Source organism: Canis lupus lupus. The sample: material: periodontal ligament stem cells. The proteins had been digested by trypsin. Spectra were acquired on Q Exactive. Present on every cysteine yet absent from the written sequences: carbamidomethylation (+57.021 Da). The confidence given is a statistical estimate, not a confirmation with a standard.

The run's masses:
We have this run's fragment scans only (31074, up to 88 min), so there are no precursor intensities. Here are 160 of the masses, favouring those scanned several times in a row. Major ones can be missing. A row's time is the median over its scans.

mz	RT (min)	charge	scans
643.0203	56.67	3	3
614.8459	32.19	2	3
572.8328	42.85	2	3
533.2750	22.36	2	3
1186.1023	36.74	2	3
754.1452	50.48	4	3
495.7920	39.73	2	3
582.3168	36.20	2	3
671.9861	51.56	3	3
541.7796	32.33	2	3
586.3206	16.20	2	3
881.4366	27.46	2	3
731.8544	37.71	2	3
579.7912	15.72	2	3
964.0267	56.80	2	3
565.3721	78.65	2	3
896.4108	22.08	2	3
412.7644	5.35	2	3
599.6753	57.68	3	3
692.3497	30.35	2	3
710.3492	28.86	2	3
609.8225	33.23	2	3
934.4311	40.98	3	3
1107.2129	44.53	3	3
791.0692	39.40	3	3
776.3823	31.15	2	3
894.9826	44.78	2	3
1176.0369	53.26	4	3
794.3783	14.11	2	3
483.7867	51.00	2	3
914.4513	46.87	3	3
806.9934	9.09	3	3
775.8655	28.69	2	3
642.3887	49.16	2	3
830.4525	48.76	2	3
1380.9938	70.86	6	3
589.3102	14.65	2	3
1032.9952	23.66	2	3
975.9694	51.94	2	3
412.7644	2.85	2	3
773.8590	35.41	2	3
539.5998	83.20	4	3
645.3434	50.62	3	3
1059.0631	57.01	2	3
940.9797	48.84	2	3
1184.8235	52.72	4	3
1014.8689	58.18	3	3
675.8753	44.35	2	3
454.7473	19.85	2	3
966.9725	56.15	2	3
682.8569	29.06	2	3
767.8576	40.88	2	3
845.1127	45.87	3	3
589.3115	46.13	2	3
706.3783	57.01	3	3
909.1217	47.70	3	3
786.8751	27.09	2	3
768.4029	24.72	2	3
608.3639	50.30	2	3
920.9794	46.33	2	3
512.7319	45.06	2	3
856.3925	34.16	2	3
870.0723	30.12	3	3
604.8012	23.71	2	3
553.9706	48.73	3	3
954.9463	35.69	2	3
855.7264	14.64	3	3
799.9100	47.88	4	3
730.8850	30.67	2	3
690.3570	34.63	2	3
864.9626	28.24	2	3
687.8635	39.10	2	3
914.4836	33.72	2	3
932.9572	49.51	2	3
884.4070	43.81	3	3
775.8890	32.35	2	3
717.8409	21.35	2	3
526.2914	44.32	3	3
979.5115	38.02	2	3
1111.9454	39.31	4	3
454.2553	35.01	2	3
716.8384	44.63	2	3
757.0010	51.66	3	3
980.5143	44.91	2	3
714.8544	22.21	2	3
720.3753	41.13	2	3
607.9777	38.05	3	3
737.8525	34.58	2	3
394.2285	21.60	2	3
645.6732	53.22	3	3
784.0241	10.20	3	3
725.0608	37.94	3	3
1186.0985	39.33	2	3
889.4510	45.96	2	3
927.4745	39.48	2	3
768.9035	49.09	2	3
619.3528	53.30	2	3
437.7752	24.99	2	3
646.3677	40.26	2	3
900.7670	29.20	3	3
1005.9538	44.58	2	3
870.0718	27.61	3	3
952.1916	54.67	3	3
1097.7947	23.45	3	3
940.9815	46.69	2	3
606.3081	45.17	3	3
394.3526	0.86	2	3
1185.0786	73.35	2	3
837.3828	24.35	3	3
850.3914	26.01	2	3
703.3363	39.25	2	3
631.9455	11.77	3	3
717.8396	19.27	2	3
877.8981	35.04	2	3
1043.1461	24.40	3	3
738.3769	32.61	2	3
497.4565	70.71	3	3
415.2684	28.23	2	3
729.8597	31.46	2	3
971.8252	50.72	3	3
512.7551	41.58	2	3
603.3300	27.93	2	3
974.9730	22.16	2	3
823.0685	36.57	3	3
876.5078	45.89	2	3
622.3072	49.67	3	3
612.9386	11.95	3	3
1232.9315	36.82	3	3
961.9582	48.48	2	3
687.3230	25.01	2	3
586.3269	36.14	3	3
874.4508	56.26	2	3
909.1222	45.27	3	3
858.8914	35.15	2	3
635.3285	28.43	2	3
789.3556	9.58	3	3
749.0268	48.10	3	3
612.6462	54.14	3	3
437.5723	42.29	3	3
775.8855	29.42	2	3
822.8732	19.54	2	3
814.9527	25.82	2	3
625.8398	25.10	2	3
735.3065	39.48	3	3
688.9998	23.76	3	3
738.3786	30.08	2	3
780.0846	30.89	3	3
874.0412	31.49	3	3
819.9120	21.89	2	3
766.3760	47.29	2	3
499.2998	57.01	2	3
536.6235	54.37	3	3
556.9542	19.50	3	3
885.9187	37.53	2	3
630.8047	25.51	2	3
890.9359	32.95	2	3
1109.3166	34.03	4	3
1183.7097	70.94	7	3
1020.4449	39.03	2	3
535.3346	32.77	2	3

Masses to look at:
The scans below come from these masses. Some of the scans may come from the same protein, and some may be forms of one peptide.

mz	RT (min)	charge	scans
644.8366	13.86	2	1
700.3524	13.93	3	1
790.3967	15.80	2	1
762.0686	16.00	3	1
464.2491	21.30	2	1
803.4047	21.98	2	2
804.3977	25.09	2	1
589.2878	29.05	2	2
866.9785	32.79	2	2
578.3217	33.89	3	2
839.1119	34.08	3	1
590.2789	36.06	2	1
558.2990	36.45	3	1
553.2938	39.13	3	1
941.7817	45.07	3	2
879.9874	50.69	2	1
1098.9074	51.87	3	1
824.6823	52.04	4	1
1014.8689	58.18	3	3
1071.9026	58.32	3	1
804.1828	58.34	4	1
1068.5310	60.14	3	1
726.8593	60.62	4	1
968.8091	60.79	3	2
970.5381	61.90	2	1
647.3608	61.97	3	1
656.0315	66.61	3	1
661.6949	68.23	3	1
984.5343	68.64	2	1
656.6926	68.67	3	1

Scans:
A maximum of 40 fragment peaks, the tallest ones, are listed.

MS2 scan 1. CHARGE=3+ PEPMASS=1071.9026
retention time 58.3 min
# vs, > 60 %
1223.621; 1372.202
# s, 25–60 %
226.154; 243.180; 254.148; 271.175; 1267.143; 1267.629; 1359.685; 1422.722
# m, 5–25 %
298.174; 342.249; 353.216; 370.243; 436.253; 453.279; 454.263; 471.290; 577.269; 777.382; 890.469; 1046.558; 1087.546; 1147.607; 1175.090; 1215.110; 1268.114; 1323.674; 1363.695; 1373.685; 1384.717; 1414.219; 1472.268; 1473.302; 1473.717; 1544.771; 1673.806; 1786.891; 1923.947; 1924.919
Annotation: y4 (577.27) | y6 (777.38) | y7 (890.47) | y9 (1046.56) | y10 (1147.61) | y12 (1359.69) | y13 (1473.72) | y14 (1544.77) | y15 (1673.81) | y16 (1786.89) | y17 (1923.95) | y21²⁺ (1175.09) | y22²⁺ (1223.62) | y23²⁺ (1267.14) | y24²⁺ (1323.67) | y25²⁺ (1372.20) | y26²⁺ (1422.72) | y27²⁺ (1472.27) | b2 (271.18) | b3 (370.24) | b4 (471.29) | y22-NH3²⁺ (1215.11) | y25-NH3²⁺ (1363.70) | y26-NH3²⁺ (1414.22) | b2-NH3 (254.15) | b3-NH3 (353.22) | b4-H2O (453.28) | b4-NH3 (454.26) | a2 (243.18) | a3 (342.25) | int(VTP) (298.17)
Possible sequences:
1. K(+43.01)VVTPLSPPTNLHLEANPDTGVLTVSWER: fairly high, 90%

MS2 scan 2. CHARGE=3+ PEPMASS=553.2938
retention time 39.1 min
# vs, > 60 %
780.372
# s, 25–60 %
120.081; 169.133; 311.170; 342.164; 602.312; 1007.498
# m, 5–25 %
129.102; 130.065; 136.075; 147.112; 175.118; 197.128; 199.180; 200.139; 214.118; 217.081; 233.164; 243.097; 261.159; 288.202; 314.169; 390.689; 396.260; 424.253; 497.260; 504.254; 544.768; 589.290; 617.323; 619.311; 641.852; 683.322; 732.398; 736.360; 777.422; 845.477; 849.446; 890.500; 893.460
Annotation: y1 (175.12) | y4 (497.26) | y6 (683.32) | y7 (780.37) | y7²⁺ (390.69) | y8 (893.46) | y9 (1007.50) | y9²⁺ (504.25) | y11²⁺ (602.31) | b2 (243.10) | b3 (342.16) | a3 (314.17) | int(PV-CO) (169.13) | int(PV) (197.13) | int(VN) (214.12) | int(PVN) (311.17) | int(IPVN) (424.25)
Possible sequences:
1. (+27.99)-VDVIPVNLPGEHGQR: fairly high, 90%

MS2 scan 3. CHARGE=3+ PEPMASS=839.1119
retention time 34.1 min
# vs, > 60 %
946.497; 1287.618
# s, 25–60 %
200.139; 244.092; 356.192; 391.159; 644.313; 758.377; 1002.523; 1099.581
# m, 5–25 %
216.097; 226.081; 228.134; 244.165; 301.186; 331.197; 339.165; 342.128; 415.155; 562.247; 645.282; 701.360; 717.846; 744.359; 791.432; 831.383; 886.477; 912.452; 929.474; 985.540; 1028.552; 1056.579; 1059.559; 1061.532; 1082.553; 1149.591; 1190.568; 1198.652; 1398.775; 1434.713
Annotation: y2 (244.17) | y3 (331.20) | y6 (701.36) | y7 (758.38) | y8 (929.47) | y9 (1028.55) | y10 (1099.58) | y11 (1198.65) | y13 (1398.78) | b2 (228.13) | b3 (356.19) | y8-NH3 (912.45) | y10-NH3 (1082.55) | y15-NH3²⁺ (791.43) | b3-NH3 (339.17) | a2 (200.14) | int(PATEY) (562.25)
Possible sequences:
1. NLQPATEYTVSLVAVK(+43.01)GNQQSPK: fairly high, 90%

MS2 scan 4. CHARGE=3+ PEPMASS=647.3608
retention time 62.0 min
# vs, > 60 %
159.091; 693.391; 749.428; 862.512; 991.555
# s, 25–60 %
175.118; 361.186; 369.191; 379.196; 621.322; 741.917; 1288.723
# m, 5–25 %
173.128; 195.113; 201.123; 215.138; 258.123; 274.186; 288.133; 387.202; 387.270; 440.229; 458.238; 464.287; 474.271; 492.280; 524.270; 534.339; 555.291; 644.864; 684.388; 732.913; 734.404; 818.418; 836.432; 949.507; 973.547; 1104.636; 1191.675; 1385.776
Annotation: y1 (175.12) | y2 (274.19) | y3 (387.27) | y4 (534.34) | y6 (749.43) | y7 (862.51) | y8 (991.56) | y9 (1104.64) | y10 (1191.68) | y11 (1288.72) | y11²⁺ (644.86) | y12 (1385.78) | y12²⁺ (693.39) | y13²⁺ (741.92) | b2 (201.12) | b3 (387.20) | b4 (458.24) | b5 (555.29) | b8 (836.43) | b9 (949.51) | y8-H2O (973.55) | y12-H2O²⁺ (684.39) | y13-H2O²⁺ (732.91) | b3-H2O (369.19) | b4-H2O (440.23) | b8-H2O (818.42) | a2 (173.13) | int(PP) (195.11) | int(LT) (215.14) | int(WA) (258.12) | int(TW) (288.13) | int(PPPS) (379.20) | int(NFLV) (474.27) | int(PPPSI) (492.28) | int(PPSIE) (524.27) | int(PPPSIE) (621.32) | imm. W (159.09)
Possible sequences:
1. VTWAPPPSIELTNFLVR: high, 99%

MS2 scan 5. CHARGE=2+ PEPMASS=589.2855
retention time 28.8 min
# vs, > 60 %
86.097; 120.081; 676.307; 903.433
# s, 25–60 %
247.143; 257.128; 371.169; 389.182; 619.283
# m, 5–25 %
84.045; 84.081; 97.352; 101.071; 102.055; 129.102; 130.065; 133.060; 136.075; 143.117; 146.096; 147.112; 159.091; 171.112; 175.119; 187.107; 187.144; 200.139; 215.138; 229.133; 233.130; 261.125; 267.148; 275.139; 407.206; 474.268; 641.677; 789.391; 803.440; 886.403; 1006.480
Annotation: y1 (175.12) | y3 (407.21) | y5 (619.28) | y6 (676.31) | y7 (789.39) | y8 (903.43) | b2 (275.14) | b3 (389.18) | y8-NH3 (886.40) | b2-H2O (257.13) | b3-H2O (371.17) | a1 (146.10) | a2 (247.14) | int(IG-CO) (143.12) | int(IG) (171.11) | imm. L/I (86.10) | imm. F (120.08)
Possible sequences:
1. (+26.02)-FTNIGPDTMR: medium, 80%

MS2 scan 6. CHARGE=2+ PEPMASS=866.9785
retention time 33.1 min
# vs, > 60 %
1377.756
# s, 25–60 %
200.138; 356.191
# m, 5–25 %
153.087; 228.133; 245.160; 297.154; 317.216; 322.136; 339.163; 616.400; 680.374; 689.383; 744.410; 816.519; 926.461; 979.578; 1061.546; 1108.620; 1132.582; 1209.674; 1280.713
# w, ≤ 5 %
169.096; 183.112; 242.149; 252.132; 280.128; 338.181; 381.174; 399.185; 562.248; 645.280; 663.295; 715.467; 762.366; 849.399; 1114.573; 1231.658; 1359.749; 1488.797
Compared with scan 3, this peptide measures about 782.37 Da lighter. Shared peaks include scan 3's b2 and b3. Moved by the same mass: scan 3's y10 to 317.22 (y3 here), y13 to 616.40 (y6 here).
Annotation: y3 (317.22) | y6 (616.40) | y7 (715.47) | y8 (816.52) | y9 (979.58) | y10 (1108.62) | y11 (1209.67) | y12 (1280.71) | y13 (1377.76) | y13²⁺ (689.38) | b2 (228.13) | b3 (356.19) | y13-H2O (1359.75) | y13-H2O²⁺ (680.37) | y14-NH3 (1488.80) | y14-H2O²⁺ (744.41) | b3-H2O (338.18) | b3-NH3 (339.16) | a2 (200.14) | int(PA) (169.10) | int(LQ) (242.15) | int(QPA) (297.15) | int(PATE) (399.19) | int(PATEY) (562.25) | int(PATEYT) (663.30)
Possible sequences:
1. NLQPATEYTVSLVAVK: high, 99%

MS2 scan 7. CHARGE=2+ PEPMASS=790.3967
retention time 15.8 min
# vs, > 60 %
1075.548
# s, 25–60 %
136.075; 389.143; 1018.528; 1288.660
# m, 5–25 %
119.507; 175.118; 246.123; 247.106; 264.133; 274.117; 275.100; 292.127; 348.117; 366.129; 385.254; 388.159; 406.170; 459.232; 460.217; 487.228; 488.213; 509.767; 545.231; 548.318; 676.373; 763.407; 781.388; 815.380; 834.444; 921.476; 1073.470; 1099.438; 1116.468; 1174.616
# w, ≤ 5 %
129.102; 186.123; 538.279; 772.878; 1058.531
Annotation: y1 (175.12) | y3 (385.25) | y4 (548.32) | y5 (676.37) | y6 (763.41) | y7 (834.44) | y8 (921.48) | y9 (1018.53) | y9²⁺ (509.77) | y10 (1075.55) | y10²⁺ (538.28) | y11 (1174.62) | y12 (1288.66) | b2 (292.13) | b3 (406.17) | y10-NH3 (1058.53) | b2-H2O (274.12) | b2-NH3 (275.10) | b3-H2O (388.16) | b3-NH3 (389.14) | b4-H2O (487.23) | b4-NH3 (488.21) | b5-NH3 (545.23) | a2 (264.13) | p-H2O²⁺ (781.39) | imm. Y (136.08)
Possible sequences:
1. QYNVGPSASQYPLR: high, 99%

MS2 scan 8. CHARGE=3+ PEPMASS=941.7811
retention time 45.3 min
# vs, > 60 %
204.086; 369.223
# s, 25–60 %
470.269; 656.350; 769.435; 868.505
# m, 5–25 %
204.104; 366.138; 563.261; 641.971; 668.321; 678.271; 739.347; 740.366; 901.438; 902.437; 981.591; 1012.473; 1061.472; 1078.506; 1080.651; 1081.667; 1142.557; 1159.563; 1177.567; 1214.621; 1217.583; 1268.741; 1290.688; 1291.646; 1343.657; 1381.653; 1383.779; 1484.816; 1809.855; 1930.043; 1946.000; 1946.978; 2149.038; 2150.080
Annotation: y3 (369.22) | y4 (470.27) | y5 (656.35) | y6 (769.44) | y7 (868.51) | y8 (981.59) | y9 (1080.65) | y11 (1268.74) | y12 (1383.78) | y13 (1484.82) | b6 (678.27) | b10 (1078.51) | b11 (1177.57) | b10-NH3 (1061.47) | b11-H2O (1159.56) | ox HexNAc (204.09) | ox HexHexNAc (366.14) | Y0 (1946.00) | Y1 (2149.04)
Possible sequences:
1. FANETDSTVLVIWTPPR with an N-glycan of about 876 Da, composition not settled, taking the precursor as the M+1 isotope peak: fairly high, 90%

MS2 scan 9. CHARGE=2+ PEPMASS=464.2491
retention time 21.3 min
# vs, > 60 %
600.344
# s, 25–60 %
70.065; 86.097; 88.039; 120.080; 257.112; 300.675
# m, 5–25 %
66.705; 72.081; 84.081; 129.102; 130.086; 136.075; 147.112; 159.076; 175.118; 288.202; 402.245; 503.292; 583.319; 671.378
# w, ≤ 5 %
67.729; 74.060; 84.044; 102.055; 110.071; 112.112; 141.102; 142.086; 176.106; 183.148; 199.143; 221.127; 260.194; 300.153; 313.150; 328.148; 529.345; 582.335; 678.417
Annotation: y1 (175.12) | y2 (288.20) | y3 (402.25) | y4 (503.29) | y5 (600.34) | y5²⁺ (300.68) | y6 (671.38) | b1 (142.09) | b2 (257.11) | b3 (328.15) | y5-H2O (582.34) | y5-NH3 (583.32) | a3 (300.15) | int(PTN) (313.15) | imm. P (70.07) | imm. T (74.06) | imm. L/I (86.10) | imm. D (88.04)
Possible sequences:
1. (+27.99)-LDAPTNLR: fairly high, 90%

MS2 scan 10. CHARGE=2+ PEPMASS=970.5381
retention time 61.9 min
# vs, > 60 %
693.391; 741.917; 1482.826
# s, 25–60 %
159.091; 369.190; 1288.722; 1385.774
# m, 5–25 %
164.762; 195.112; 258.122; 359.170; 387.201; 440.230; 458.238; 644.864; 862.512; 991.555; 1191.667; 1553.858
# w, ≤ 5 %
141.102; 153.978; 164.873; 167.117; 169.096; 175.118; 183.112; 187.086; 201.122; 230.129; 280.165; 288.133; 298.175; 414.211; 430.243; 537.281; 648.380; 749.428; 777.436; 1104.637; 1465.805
The same neutral mass as scan 4, at another charge and at about the same time. The peaks in common include that scan's y8, y9, y10, y11, y11²⁺, y12, y12²⁺ and y13²⁺.
Annotation: y1 (175.12) | y5 (648.38) | y6 (749.43) | y7 (862.51) | y8 (991.56) | y9 (1104.64) | y10 (1191.67) | y11 (1288.72) | y11²⁺ (644.86) | y12 (1385.77) | y12²⁺ (693.39) | y13 (1482.83) | y13²⁺ (741.92) | y14 (1553.86) | y14²⁺ (777.44) | b2 (201.12) | b3 (387.20) | b4 (458.24) | y13-NH3 (1465.81) | b2-H2O (183.11) | b3-H2O (369.19) | b4-H2O (440.23) | b5-H2O (537.28) | a4 (430.24) | int(AP-CO) (141.10) | int(PP-CO) (167.12) | int(AP) (169.10) | int(PP) (195.11) | int(WA-CO) (230.13) | int(WA) (258.12) | int(PSI-H2O) (280.17) | int(TW) (288.13) | int(PSI) (298.18) | int(TWA) (359.17) | imm. W (159.09)
Possible sequences:
1. VTWAPPPSIELTNFLVR: high, 99%

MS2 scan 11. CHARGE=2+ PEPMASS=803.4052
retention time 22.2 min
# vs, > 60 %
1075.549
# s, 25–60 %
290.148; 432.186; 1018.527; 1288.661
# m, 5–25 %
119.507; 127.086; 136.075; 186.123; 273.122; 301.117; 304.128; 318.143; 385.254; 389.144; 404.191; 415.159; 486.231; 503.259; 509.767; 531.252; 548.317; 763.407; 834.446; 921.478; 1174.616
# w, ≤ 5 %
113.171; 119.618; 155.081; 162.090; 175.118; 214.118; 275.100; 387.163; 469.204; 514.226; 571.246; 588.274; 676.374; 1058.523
Compared with scan 7, the neutral mass is about 26.02 Da heavier. Shared peaks include scan 7's y6, y7, y8, y9, y9²⁺, y10, y11 and y12. Moved by the same mass: scan 7's b2 to 318.14, b3 to 432.19.
Annotation: y1 (175.12) | y3 (385.25) | y4 (548.32) | y5 (676.37) | y6 (763.41) | y7 (834.45) | y8 (921.48) | y9 (1018.53) | y9²⁺ (509.77) | y10 (1075.55) | y11 (1174.62) | y12 (1288.66) | b1 (155.08) | b2 (318.14) | b3 (432.19) | b4 (531.25) | b5 (588.27) | y10-NH3 (1058.52) | b2-NH3 (301.12) | b3-NH3 (415.16) | b4-NH3 (514.23) | b5-NH3 (571.25) | a1 (127.09) | a2 (290.15) | a3 (404.19) | a4 (503.26) | int(NV-CO) (186.12) | int(NV) (214.12) | imm. Y (136.08)
Possible sequences:
1. (+26.02)-QYNVGPSASQYPLR: medium, 75%

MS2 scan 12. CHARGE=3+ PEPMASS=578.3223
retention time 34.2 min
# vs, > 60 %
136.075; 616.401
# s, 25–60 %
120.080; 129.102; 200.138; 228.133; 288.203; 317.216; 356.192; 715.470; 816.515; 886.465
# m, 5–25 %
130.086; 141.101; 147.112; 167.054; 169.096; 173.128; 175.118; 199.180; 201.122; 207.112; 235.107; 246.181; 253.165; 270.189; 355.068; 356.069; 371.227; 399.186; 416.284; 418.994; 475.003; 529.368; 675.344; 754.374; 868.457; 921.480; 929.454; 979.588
The same neutral mass as scan 6, in a different charge state. The peaks in common include that scan's b2, b3, y3, y6, y7, y8 and y9.
Annotation: y1 (147.11) | y2 (246.18) | y3 (317.22) | y4 (416.28) | y5 (529.37) | y6 (616.40) | y7 (715.47) | y8 (816.52) | y9 (979.59) | b2 (228.13) | b3 (356.19) | b7 (754.37) | y1-H2O (129.10) | y1-NH3 (130.09) | a2 (200.14) | int(PA-CO) (141.10) | int(PA) (169.10) | int(TV-CO) (173.13) | int(TV) (201.12) | int(SLVA) (371.23) | int(PATE) (399.19) | imm. Y (136.08)
Possible sequences:
1. NLQPATEYTVSLVAVK: high, 99%

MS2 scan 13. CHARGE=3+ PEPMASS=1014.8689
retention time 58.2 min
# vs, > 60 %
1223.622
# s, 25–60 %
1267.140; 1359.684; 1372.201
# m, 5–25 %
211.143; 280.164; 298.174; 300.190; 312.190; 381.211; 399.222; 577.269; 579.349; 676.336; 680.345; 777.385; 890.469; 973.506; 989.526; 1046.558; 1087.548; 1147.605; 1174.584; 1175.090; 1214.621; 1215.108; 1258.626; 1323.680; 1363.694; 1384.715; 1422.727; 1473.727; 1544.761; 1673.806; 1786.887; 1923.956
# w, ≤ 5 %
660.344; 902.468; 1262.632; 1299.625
Against scan 1, this peptide measures about 171.10 Da lighter. The peaks in common include scan 1's y16, y17, y21²⁺, y22²⁺, y23²⁺, y24²⁺, y25²⁺ and y26²⁺. Shifted by that mass: scan 1's b4 to 300.19 (b3 here).
Annotation: y4 (577.27) | y5 (676.34) | y6 (777.39) | y7 (890.47) | y9 (1046.56) | y10 (1147.61) | y11 (1262.63) | y12 (1359.68) | y12²⁺ (680.35) | y13 (1473.73) | y14 (1544.76) | y15 (1673.81) | y16 (1786.89) | y17 (1923.96) | y21²⁺ (1175.09) | y22²⁺ (1223.62) | y23²⁺ (1267.14) | y24²⁺ (1323.68) | y25²⁺ (1372.20) | y26²⁺ (1422.73) | b3 (300.19) | y22-H2O²⁺ (1214.62) | y22-NH3²⁺ (1215.11) | y23-NH3²⁺ (1258.63) | y25-NH3²⁺ (1363.69) | b6-H2O (579.35) | int(PL) (211.14) | int(VTP-H2O) (280.16) | int(VTP) (298.17) | int(TPL) (312.19) | int(TPLS) (399.22) | int(PPTNLH) (660.34)
Possible sequences:
1. VVTPLSPPTNLHLEANPDTGVLTVSWER: high, 99%

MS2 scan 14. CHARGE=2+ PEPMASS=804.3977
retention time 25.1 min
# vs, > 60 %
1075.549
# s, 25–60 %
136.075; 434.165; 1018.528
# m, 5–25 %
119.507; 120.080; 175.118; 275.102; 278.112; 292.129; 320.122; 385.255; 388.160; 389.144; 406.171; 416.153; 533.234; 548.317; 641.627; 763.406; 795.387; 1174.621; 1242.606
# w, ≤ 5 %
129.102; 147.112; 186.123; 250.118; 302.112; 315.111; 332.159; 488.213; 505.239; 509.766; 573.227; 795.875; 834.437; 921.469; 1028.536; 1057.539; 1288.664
Compared with scan 7, the neutral mass is about 28.00 Da heavier. The peaks in common include that scan's y6, y7, y8, y9, y9²⁺, y10, y11 and y12. Moved by the same mass: scan 7's b2 to 320.12, b3 to 434.17.
Annotation: y1 (175.12) | y3 (385.26) | y4 (548.32) | y6 (763.41) | y7 (834.44) | y8 (921.47) | y9 (1018.53) | y9²⁺ (509.77) | y10 (1075.55) | y11 (1174.62) | y12 (1288.66) | b2 (320.12) | b3 (434.17) | b4 (533.23) | y10-H2O (1057.54) | b2-H2O (302.11) | b3-H2O (416.15) | b5-NH3 (573.23) | a2 (292.13) | a3 (406.17) | a4 (505.24) | p-H2O²⁺ (795.39) | p-NH3²⁺ (795.88) | int(YN-CO) (250.12) | int(YN) (278.11) | imm. Y (136.08)
Possible sequences:
1. (+27.99)-QYNVGPSASQYPLR: fairly high, 85%

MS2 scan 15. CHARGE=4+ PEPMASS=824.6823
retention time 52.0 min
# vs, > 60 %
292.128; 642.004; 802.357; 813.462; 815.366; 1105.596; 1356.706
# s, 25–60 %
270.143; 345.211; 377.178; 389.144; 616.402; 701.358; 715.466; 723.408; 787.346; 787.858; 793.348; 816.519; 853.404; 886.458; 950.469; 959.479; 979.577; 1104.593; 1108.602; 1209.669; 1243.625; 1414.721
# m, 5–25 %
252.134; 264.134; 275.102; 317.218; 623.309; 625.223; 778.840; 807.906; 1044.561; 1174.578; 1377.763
Annotation: y3 (317.22) | y6 (616.40) | y7 (715.47) | y8 (816.52) | y9 (979.58) | y11 (1209.67) | y13 (1377.76) | b2 (292.13) | b17²⁺ (959.48) | b2-NH3 (275.10) | b3-NH3 (389.14) | b17-H2O²⁺ (950.47) | a2 (264.13) | int(PAT-H2O) (252.13) | int(PAT) (270.14)
Possible sequences:
1. QYNVGPSASQYPLRN(+0.98)LQPATEYTVSLVAVK as its M+1 isotope: low, 40%
2. QYN(+0.98)VGPSASQYPLRNLQPATEYTVSLVAVK as its M+1 isotope: very low, 25%
3. QYNVGPSASQ(+0.98)YPLRNLQPATEYTVSLVAVK as its M+1 isotope: very low, 10%
4. QYNVGPSASQYPLRNLQ(+0.98)PATEYTVSLVAVK as its M+1 isotope: very low, 10%

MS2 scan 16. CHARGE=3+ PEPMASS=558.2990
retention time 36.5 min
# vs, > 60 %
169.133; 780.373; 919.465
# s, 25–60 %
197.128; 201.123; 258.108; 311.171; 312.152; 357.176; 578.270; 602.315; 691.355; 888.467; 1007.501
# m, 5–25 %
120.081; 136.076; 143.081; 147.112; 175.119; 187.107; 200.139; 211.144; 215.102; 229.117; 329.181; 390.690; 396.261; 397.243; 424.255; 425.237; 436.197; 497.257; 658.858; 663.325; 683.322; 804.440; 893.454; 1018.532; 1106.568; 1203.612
Compared with scan 2, this peptide measures about 15.02 Da heavier. Recurring here: scan 2's y1, y4, y6, y7, y7²⁺, y8, y9 and y11²⁺. Shifted by that mass: scan 2's b2 to 258.11, b3 to 357.18.
Annotation: y1 (175.12) | y4 (497.26) | y6 (683.32) | y7 (780.37) | y7²⁺ (390.69) | y8 (893.45) | y9 (1007.50) | y10 (1106.57) | y11 (1203.61) | y11²⁺ (602.32) | y12²⁺ (658.86) | b1 (143.08) | b2 (258.11) | b3 (357.18) | a3 (329.18) | int(PVN) (311.17) | int(IPVN) (424.26) | int(DVIP) (425.24)
Possible sequences:
1. (+43.01)-VDVIPVNLPGEHGQR: fairly high, 85%

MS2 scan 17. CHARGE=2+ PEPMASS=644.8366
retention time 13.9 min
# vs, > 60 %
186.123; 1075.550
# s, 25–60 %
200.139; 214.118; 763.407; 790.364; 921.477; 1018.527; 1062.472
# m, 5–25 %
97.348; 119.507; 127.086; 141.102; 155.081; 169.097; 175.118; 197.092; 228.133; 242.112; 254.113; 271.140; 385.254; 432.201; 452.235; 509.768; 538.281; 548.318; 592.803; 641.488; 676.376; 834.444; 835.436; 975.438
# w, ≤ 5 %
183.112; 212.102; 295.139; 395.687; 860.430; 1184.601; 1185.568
Relative to scan 7, this peptide measures about 291.12 Da lighter. Recurring here: scan 7's y5, y6, y7, y8, y9, y9²⁺, y10 and y10²⁺.
Annotation: y1 (175.12) | y3 (385.25) | y4 (548.32) | y5 (676.38) | y6 (763.41) | y7 (834.44) | y8 (921.48) | y9 (1018.53) | y9²⁺ (509.77) | y10 (1075.55) | y10²⁺ (538.28) | b2 (214.12) | b3 (271.14) | y8-H2O²⁺ (452.24) | b2-NH3 (197.09) | b3-NH3 (254.11) | a2 (186.12) | int(GP-CO) (127.09) | int(GP) (155.08) | int(GPS) (242.11)
Possible sequences:
1. NVGPSASQYPLR: high, 99%

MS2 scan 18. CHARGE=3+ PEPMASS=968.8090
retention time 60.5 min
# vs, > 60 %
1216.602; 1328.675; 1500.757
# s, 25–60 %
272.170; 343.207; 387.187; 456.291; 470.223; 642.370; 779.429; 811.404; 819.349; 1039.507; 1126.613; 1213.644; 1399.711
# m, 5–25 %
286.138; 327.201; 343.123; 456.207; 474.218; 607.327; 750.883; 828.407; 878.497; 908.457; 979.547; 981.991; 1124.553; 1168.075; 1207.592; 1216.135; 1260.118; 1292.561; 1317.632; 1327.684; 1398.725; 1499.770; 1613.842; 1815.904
Annotation: y2 (272.17) | y3 (343.21) | y4 (456.29) | y5 (642.37) | y6 (779.43) | y7 (878.50) | y8 (979.55) | y9 (1126.61) | y10 (1213.64) | y10²⁺ (607.33) | y11 (1327.68) | y12 (1398.73) | y13 (1499.77) | b4 (387.19) | b5 (474.22) | b9 (828.41) | b13 (1292.56) | y22-NH3²⁺ (1207.59) | b5-H2O (456.21) | int(GLD) (286.14) | int(PSGID) (470.22)
Possible sequences:
1. TGLDSPSGIDFSDITANSFTVHWIAPR: high, 99%

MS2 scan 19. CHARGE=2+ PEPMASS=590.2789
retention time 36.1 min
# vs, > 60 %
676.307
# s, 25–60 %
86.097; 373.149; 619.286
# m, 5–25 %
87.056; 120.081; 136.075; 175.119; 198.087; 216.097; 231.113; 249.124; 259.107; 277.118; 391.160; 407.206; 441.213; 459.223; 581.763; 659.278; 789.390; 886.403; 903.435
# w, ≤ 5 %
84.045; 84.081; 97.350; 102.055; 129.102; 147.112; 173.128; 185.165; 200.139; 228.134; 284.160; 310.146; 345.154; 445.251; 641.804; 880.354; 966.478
Annotation: y1 (175.12) | y3 (407.21) | y5 (619.29) | y5²⁺ (310.15) | y6 (676.31) | y7 (789.39) | y8 (903.44) | b2 (277.12) | b3 (391.16) | y6-NH3 (659.28) | y8-NH3 (886.40) | b2-H2O (259.11) | b3-H2O (373.15) | a2 (249.12) | p-NH3²⁺ (581.76) | int(TN-H2O) (198.09) | int(NI-CO) (200.14) | int(TN) (216.10) | int(NI) (228.13) | imm. L/I (86.10) | imm. N (87.06) | imm. F (120.08)
Possible sequences:
1. (+27.99)-FTNIGPDTMR: fairly high, 85%

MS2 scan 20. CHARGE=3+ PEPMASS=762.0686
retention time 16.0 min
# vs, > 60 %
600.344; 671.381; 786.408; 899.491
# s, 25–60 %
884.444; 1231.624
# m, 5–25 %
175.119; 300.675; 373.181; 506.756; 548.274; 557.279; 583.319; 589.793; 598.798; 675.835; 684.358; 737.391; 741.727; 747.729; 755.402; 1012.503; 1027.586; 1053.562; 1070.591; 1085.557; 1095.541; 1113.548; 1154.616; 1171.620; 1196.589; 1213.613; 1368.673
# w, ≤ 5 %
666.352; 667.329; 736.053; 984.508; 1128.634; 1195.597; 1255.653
Compared with scan 9, this peptide measures about 1356.70 Da heavier. Recurring here: that scan's y1, y5, y5²⁺ and y6.
Annotation: y1 (175.12) | y5 (600.34) | y5²⁺ (300.68) | y6 (671.38) | y7 (786.41) | y8 (899.49) | y9 (1070.59) | b3 (373.18) | b5 (583.32) | b6 (684.36) | b7 (755.40) | b8 (884.44) | b9 (1012.50) | b9²⁺ (506.76) | b10 (1113.55) | b10²⁺ (557.28) | y9-NH3 (1053.56) | y10-NH3 (1154.62) | y11-NH3 (1255.65) | b6-H2O (666.35) | b7-H2O (737.39) | b10-H2O (1095.54) | b10-H2O²⁺ (548.27) | b11-H2O (1196.59) | b11-H2O²⁺ (598.80) | b12-NH3 (1368.67) | a9 (984.51) | a10 (1085.56)
Possible sequences:
1. ESRPLTAEQTTK(+43.01)LDAPTNLR: fairly high, 90%

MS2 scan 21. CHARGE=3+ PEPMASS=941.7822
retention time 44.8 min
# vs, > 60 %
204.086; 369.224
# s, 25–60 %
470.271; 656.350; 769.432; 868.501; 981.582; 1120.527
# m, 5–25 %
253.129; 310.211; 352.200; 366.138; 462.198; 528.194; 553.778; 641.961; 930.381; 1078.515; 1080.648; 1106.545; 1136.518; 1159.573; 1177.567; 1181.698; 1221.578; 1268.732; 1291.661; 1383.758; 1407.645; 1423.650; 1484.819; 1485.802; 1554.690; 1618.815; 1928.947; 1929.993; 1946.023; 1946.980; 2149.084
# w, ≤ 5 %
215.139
Annotation: no assignments
Possible sequences: not identified

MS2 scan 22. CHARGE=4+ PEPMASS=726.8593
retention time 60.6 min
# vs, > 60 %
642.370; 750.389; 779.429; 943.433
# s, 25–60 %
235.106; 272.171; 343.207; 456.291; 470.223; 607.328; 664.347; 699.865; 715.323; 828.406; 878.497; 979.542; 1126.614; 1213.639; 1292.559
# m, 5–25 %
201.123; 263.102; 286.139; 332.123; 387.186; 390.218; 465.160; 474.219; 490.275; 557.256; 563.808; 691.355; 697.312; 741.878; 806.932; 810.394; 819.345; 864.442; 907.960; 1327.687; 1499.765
The same neutral mass as scan 18, in a different charge state and at about the same time. The peaks in common include scan 18's y6, y7, y8, y9, y10, y10²⁺, y11 and y13.
Annotation: y2 (272.17) | y3 (343.21) | y4 (456.29) | y5 (642.37) | y6 (779.43) | y6²⁺ (390.22) | y7 (878.50) | y8 (979.54) | y8²⁺ (490.28) | y9 (1126.61) | y9²⁺ (563.81) | y10 (1213.64) | y10²⁺ (607.33) | y11 (1327.69) | y11²⁺ (664.35) | y12²⁺ (699.87) | y13 (1499.77) | y13²⁺ (750.39) | y14²⁺ (806.93) | y15²⁺ (864.44) | y16²⁺ (907.96) | b4 (387.19) | b5 (474.22) | b8 (715.32) | b9 (828.41) | b10 (943.43) | b13 (1292.56) | y12-NH3²⁺ (691.36) | y13-NH3²⁺ (741.88) | b8-H2O (697.31) | b9-H2O (810.39) | int(TV) (201.12) | int(FS) (235.11) | int(DF) (263.10) | int(GLD) (286.14) | int(DFSD) (465.16) | int(PSGID) (470.22)
Possible sequences:
1. TGLDSPSGIDFSDITANSFTVHWIAPR: high, 99%

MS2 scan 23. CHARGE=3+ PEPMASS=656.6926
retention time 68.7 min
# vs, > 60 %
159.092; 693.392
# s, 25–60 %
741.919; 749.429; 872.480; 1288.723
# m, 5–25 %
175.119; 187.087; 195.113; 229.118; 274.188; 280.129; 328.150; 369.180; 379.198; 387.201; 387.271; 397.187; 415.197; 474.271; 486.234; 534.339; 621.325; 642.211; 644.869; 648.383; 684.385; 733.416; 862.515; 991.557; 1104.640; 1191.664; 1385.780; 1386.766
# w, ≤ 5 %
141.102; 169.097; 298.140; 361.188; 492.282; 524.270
Against scan 10, the neutral mass is about 27.99 Da heavier. Shared peaks include scan 10's y8, y9, y10, y11, y11²⁺, y12, y12²⁺ and y13²⁺. Shifted by that mass: that scan's b2 to 229.12, b3 to 415.20, b4 to 486.23.
Annotation: y1 (175.12) | y2 (274.19) | y3 (387.27) | y4 (534.34) | y5 (648.38) | y6 (749.43) | y7 (862.52) | y8 (991.56) | y9 (1104.64) | y10 (1191.66) | y11 (1288.72) | y11²⁺ (644.87) | y12 (1385.78) | y12²⁺ (693.39) | y13²⁺ (741.92) | b2 (229.12) | b3 (415.20) | b4 (486.23) | y12-H2O²⁺ (684.39) | b3-H2O (397.19) | a3 (387.20) | int(AP-CO) (141.10) | int(AP) (169.10) | int(PP) (195.11) | int(PPPS) (379.20) | int(NFLV) (474.27) | int(PPPSI) (492.28) | int(PPSIE) (524.27) | int(PPPSIE) (621.33) | imm. W (159.09)
Possible sequences:
1. (+27.99)-VTWAPPPSIELTNFLVR: medium, 75%
2. VT(+27.99)WAPPPSIELTNFLVR: very low, 5%
Localization is not certain.

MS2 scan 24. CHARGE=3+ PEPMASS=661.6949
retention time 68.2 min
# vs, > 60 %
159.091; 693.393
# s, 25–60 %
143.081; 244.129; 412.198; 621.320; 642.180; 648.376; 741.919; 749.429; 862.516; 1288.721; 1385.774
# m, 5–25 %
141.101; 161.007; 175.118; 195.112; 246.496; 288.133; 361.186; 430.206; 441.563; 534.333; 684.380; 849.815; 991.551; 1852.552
Relative to scan 10, the neutral mass is about 43.00 Da heavier. The peaks in common include scan 10's y5, y6, y7, y8, y11, y12, y12²⁺ and y13²⁺. Moved by the same mass: that scan's b2 to 244.13, b3 to 430.21.
Annotation: y1 (175.12) | y4 (534.33) | y5 (648.38) | y6 (749.43) | y7 (862.52) | y8 (991.55) | y11 (1288.72) | y12 (1385.77) | y12²⁺ (693.39) | y13²⁺ (741.92) | b1 (143.08) | b2 (244.13) | b3 (430.21) | y12-H2O²⁺ (684.38) | b3-H2O (412.20) | int(PP) (195.11) | int(TW) (288.13) | int(PPPSIE) (621.32) | imm. W (159.09)
Possible sequences:
1. (+43.01)-VTWAPPPSIELTNFLVR: medium, 75%

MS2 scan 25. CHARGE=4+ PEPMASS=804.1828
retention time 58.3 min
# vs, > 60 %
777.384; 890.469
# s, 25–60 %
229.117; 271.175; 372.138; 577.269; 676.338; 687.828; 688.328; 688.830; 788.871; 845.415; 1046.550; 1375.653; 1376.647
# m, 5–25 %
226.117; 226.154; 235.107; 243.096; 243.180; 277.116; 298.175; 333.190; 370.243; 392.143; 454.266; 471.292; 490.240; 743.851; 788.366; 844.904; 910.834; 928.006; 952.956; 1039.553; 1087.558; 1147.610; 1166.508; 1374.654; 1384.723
Annotation: y3 (490.24) | y4 (577.27) | y5 (676.34) | y6 (777.38) | y7 (890.47) | y9 (1046.55) | y10 (1147.61) | b2 (271.18) | b3 (370.24) | b4 (471.29) | b17²⁺ (928.01) | b4-NH3 (454.27) | a2 (243.18) | int(VTP) (298.18)
Possible sequences:
1. K(+43.01)VVTPLSPPTNLHLEANPDTGVLTVSWER: low, 40%

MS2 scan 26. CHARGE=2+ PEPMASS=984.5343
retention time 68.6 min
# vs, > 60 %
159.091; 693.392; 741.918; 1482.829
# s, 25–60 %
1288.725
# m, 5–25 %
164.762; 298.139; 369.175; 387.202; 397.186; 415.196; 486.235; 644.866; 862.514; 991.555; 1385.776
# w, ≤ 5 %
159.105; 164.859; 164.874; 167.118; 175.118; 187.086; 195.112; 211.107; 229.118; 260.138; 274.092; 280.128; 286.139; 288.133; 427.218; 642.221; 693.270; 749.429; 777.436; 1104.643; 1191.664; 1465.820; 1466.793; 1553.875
Relative to scan 10, the neutral mass is about 27.99 Da heavier. Recurring here: that scan's y11, y11²⁺, y12, y12²⁺, y13, y13²⁺, y14 and y14²⁺. Shifted by that mass: scan 10's b2 to 229.12, b3 to 415.20, b4 to 486.24.
Annotation: y1 (175.12) | y6 (749.43) | y7 (862.51) | y8 (991.56) | y9 (1104.64) | y10 (1191.66) | y11 (1288.73) | y11²⁺ (644.87) | y12 (1385.78) | y12²⁺ (693.39) | y13 (1482.83) | y13²⁺ (741.92) | y14 (1553.88) | y14²⁺ (777.44) | b2 (229.12) | b3 (415.20) | b4 (486.24) | b2-H2O (211.11) | b3-H2O (397.19) | a3 (387.20) | int(PP-CO) (167.12) | int(PP) (195.11) | int(TW-CO) (260.14) | int(TW) (288.13) | int(PSIE) (427.22) | imm. W (159.09)
Possible sequences:
1. (+27.99)-VTWAPPPSIELTNFLVR: medium, 80%
2. VT(+27.99)WAPPPSIELTNFLVR: very low, 5%
Localization is not certain.

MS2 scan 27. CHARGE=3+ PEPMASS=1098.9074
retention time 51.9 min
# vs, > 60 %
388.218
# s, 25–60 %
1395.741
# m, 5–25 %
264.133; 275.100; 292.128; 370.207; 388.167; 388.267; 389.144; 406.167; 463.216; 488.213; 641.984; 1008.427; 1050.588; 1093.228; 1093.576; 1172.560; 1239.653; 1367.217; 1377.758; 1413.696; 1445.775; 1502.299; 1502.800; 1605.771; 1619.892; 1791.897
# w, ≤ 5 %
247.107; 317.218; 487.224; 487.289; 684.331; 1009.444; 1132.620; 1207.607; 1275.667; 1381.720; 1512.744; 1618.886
Compared with scan 7, this peptide measures about 1714.92 Da heavier. Shared peaks include that scan's b2 and b3. Shifted by that mass, divided by the ion's charge: scan 7's y9²⁺ to 1367.22 (y25²⁺ here), y10²⁺ to 1395.74 (y26²⁺ here).
Annotation: y3 (317.22) | y13 (1377.76) | y15 (1618.89) | y19²⁺ (1050.59) | y22²⁺ (1239.65) | y25²⁺ (1367.22) | y26²⁺ (1395.74) | y28²⁺ (1502.30) | b2 (292.13) | b3 (406.17) | b2-NH3 (275.10) | b3-H2O (388.17) | b3-NH3 (389.14) | b4-H2O (487.22) | b4-NH3 (488.21) | a2 (264.13) | p-NH3³⁺ (1093.23) | y28²⁺+i (1502.80) | y15+i (1619.89)
Possible sequences:
1. QYNVGPSASQYPLRN(+0.98)LQPATEYTVSLVAVK: medium, 80%
2. QYNVGPSASQYPLRNLQ(+0.98)PATEYTVSLVAVK: very low, 5%
Localization is not certain.

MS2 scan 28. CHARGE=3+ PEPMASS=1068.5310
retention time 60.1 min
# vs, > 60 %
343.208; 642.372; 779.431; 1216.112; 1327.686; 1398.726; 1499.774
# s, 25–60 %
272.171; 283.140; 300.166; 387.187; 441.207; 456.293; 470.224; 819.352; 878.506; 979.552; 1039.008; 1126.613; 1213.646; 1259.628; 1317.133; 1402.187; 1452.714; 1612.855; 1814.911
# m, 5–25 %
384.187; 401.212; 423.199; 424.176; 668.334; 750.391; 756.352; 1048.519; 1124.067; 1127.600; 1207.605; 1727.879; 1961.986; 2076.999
Relative to scan 22, the neutral mass is about 299.16 Da heavier. Shared peaks include scan 22's y6, y7, y8, y9, y10, y11, y13 and y13²⁺.
Annotation: y2 (272.17) | y3 (343.21) | y4 (456.29) | y5 (642.37) | y6 (779.43) | y7 (878.51) | y8 (979.55) | y9 (1126.61) | y10 (1213.65) | y11 (1327.69) | y12 (1398.73) | y13 (1499.77) | y13²⁺ (750.39) | y14 (1612.86) | y15 (1727.88) | y16 (1814.91) | y17 (1961.99) | y18 (2077.00) | y18²⁺ (1039.01) | y20²⁺ (1124.07) | y22²⁺ (1216.11) | y23²⁺ (1259.63) | y24²⁺ (1317.13) | y26²⁺ (1402.19) | y27²⁺ (1452.71) | b2 (300.17) | b3 (401.21) | b2-NH3 (283.14) | b3-NH3 (384.19) | b4-NH3 (441.21) | b6-H2O (668.33) | b7-NH3 (756.35) | b9-H2O²⁺ (470.22) | int(TGLD) (387.19)
Possible sequences:
1. QK(+43.01)TGLDSPSGIDFSDITANSFTVHWIAPR: fairly high, 90%

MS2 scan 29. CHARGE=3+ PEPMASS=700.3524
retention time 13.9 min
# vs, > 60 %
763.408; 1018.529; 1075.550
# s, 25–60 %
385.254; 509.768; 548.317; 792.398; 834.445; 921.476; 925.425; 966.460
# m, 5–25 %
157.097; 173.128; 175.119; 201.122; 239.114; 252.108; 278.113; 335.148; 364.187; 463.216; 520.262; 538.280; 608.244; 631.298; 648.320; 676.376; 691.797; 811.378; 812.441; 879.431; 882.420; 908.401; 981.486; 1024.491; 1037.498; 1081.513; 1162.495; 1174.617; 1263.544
Against scan 7, the neutral mass is about 519.26 Da heavier. Shared peaks include scan 7's y6, y7, y8, y9, y9²⁺, y10, y10²⁺ and y11. Shifted by that mass: that scan's b2 to 811.38 (b7 here), b3 to 925.43 (b8 here).
Annotation: y1 (175.12) | y3 (385.25) | y4 (548.32) | y5 (676.38) | y6 (763.41) | y7 (834.45) | y8 (921.48) | y9 (1018.53) | y9²⁺ (509.77) | y10 (1075.55) | y10²⁺ (538.28) | y11 (1174.62) | b3 (252.11) | b5 (520.26) | b6 (648.32) | b7 (811.38) | b8 (925.43) | b8²⁺ (463.22) | b9 (1024.49) | b10 (1081.51) | b6-NH3 (631.30) | b8-NH3 (908.40) | int(VG) (157.10) | int(YN) (278.11)
Possible sequences:
1. GGHPK(+43.01)QYNVGPSASQYPLR: fairly high, 90%

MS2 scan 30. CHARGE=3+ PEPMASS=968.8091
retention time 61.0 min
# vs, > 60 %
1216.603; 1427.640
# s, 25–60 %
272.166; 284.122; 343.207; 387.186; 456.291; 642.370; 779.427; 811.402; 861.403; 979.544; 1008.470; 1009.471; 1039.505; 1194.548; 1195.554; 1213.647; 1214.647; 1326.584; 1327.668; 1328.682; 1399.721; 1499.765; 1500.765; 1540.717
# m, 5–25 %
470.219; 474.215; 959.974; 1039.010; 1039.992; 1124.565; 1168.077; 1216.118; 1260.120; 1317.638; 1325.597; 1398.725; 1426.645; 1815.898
Same precursor as scan 18. The peaks in common include that scan's y4, y5, y6, y8, y10, y11, y12 and y13.
Annotation: y3 (343.21) | y4 (456.29) | y5 (642.37) | y6 (779.43) | y8 (979.54) | y10 (1213.65) | y11 (1327.67) | y12 (1398.73) | y13 (1499.77) | y18²⁺ (1039.01) | y22²⁺ (1216.12) | b4 (387.19) | b5 (474.22) | y18²⁺+i (1039.51) | y10+i (1214.65) | y11+i (1328.68) | y12+i (1399.72) | y13+i (1500.77)
Possible sequences:
1. TGLDSPSGIDFSDITANSFTVHWIAPR: high, 99%

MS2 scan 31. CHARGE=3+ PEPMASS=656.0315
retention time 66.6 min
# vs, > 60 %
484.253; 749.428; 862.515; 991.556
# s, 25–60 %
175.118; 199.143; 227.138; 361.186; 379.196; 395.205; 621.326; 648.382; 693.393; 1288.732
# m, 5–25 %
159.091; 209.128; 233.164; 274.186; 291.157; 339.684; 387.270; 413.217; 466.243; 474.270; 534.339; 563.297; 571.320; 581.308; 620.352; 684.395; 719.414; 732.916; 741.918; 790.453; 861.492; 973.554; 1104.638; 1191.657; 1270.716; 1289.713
Relative to scan 10, the neutral mass is about 26.01 Da heavier. Recurring here: scan 10's y6, y7, y8, y9, y10, y11, y12²⁺ and y13²⁺. Moved by the same mass: scan 10's b2 to 227.14, b3 to 413.22, b4 to 484.25.
Annotation: y1 (175.12) | y2 (274.19) | y3 (387.27) | y4 (534.34) | y5 (648.38) | y6 (749.43) | y7 (862.52) | y8 (991.56) | y9 (1104.64) | y10 (1191.66) | y11 (1288.73) | y12²⁺ (693.39) | y13²⁺ (741.92) | b2 (227.14) | b3 (413.22) | b4 (484.25) | b5 (581.31) | y8-H2O (973.55) | y11-H2O (1270.72) | y13-H2O²⁺ (732.92) | b2-H2O (209.13) | b3-H2O (395.21) | b4-H2O (466.24) | b5-H2O (563.30) | a2 (199.14) | int(PPPS) (379.20) | int(NFLV) (474.27) | int(PPPSIE) (621.33) | imm. W (159.09)
Possible sequences:
1. (+26.02)-VTWAPPPSIELTNFLVR: medium, 80%

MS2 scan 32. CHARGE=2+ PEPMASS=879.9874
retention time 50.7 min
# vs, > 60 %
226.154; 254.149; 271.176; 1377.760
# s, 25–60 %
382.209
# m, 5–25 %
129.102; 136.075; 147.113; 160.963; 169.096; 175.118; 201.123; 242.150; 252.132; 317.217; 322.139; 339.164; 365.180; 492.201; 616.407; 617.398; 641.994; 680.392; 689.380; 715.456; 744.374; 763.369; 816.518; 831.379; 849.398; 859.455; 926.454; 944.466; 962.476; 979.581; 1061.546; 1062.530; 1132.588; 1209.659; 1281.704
Compared with scan 12, the neutral mass is about 26.02 Da heavier. Recurring here: scan 12's y1, y3, y6, y8 and y9. Moved by the same mass: that scan's b2 to 254.15, b3 to 382.21.
Annotation: y1 (147.11) | y3 (317.22) | y6 (616.41) | y8 (816.52) | y9 (979.58) | y11 (1209.66) | y13 (1377.76) | y13²⁺ (689.38) | b2 (254.15) | b3 (382.21) | y1-H2O (129.10) | b3-NH3 (365.18) | b7-NH3 (763.37) | a2 (226.15) | int(PA) (169.10) | int(TV) (201.12) | int(LQ) (242.15) | imm. Y (136.08)
Possible sequences:
1. (+26.02)-NLQPATEYTVSLVAVK: medium, 75%

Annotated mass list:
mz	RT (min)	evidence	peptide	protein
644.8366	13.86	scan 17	NVGPSASQYPLR	FN1
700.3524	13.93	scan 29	GGHPK(+43.01)QYNVGPSASQYPLR	FN1
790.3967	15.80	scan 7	QYNVGPSASQYPLR	FN1
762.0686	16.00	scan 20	ESRPLTAEQTTK(+43.01)LDAPTNLR	FN1
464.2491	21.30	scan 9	(+27.99)-LDAPTNLR	FN1
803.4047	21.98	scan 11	(+26.02)-QYNVGPSASQYPLR (uncertain)	FN1, if the peptide is right
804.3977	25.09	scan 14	(+27.99)-QYNVGPSASQYPLR	FN1
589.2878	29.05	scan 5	(+26.02)-FTNIGPDTMR (uncertain)	FN1, if the peptide is right
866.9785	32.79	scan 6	NLQPATEYTVSLVAVK	FN1
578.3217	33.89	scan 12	NLQPATEYTVSLVAVK	FN1
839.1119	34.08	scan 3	NLQPATEYTVSLVAVK(+43.01)GNQQSPK	FN1
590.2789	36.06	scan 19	(+27.99)-FTNIGPDTMR	FN1
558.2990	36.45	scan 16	(+43.01)-VDVIPVNLPGEHGQR	FN1
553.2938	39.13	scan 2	(+27.99)-VDVIPVNLPGEHGQR	FN1
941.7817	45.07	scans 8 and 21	FANETDSTVLVIWTPPR with an N-glycan of about 876 Da, composition not settled, taking the precursor as the M+1 isotope peak	FN1
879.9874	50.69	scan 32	(+26.02)-NLQPATEYTVSLVAVK (uncertain)	FN1, if the peptide is right
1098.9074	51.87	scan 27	QYNVGPSASQYPLRN(+0.98)LQPATEYTVSLVAVK (site uncertain)	FN1
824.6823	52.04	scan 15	QYNVGPSASQYPLRN(+0.98)LQPATEYTVSLVAVK as its M+1 isotope (uncertain)	FN1
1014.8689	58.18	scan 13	VVTPLSPPTNLHLEANPDTGVLTVSWER	FN1
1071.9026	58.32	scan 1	K(+43.01)VVTPLSPPTNLHLEANPDTGVLTVSWER	FN1
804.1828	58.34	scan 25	K(+43.01)VVTPLSPPTNLHLEANPDTGVLTVSWER (only a guess)	FN1, if the peptide is right
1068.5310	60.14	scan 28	QK(+43.01)TGLDSPSGIDFSDITANSFTVHWIAPR	FN1
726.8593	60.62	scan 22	TGLDSPSGIDFSDITANSFTVHWIAPR	FN1
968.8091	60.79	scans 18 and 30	TGLDSPSGIDFSDITANSFTVHWIAPR	FN1
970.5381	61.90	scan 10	VTWAPPPSIELTNFLVR	FN1
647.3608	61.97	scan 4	VTWAPPPSIELTNFLVR	FN1
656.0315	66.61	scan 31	(+26.02)-VTWAPPPSIELTNFLVR (uncertain)	FN1, if the peptide is right
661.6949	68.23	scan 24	(+43.01)-VTWAPPPSIELTNFLVR (uncertain)	FN1, if the peptide is right
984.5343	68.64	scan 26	(+27.99)-VTWAPPPSIELTNFLVR (site uncertain)	FN1
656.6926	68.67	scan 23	(+27.99)-VTWAPPPSIELTNFLVR (site uncertain)	FN1

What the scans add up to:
- Scans 1, 2, 3, 4, 6, 7, 8, 9, 10, 12, 13, 14, 15, 16, 17, 18, 19, 20, 22, 23, 26, 27, 28, 29 and 30: 16 peptides of Fibronectin (FN1, Q28275). These scans cover residues 903-917, 949-985, 1000-1041, 1133-1161, 1330-1356 and 1409-1437 of its 2208 residues. Scans 5, 11, 24, 25, 31 and 32 may belong here too.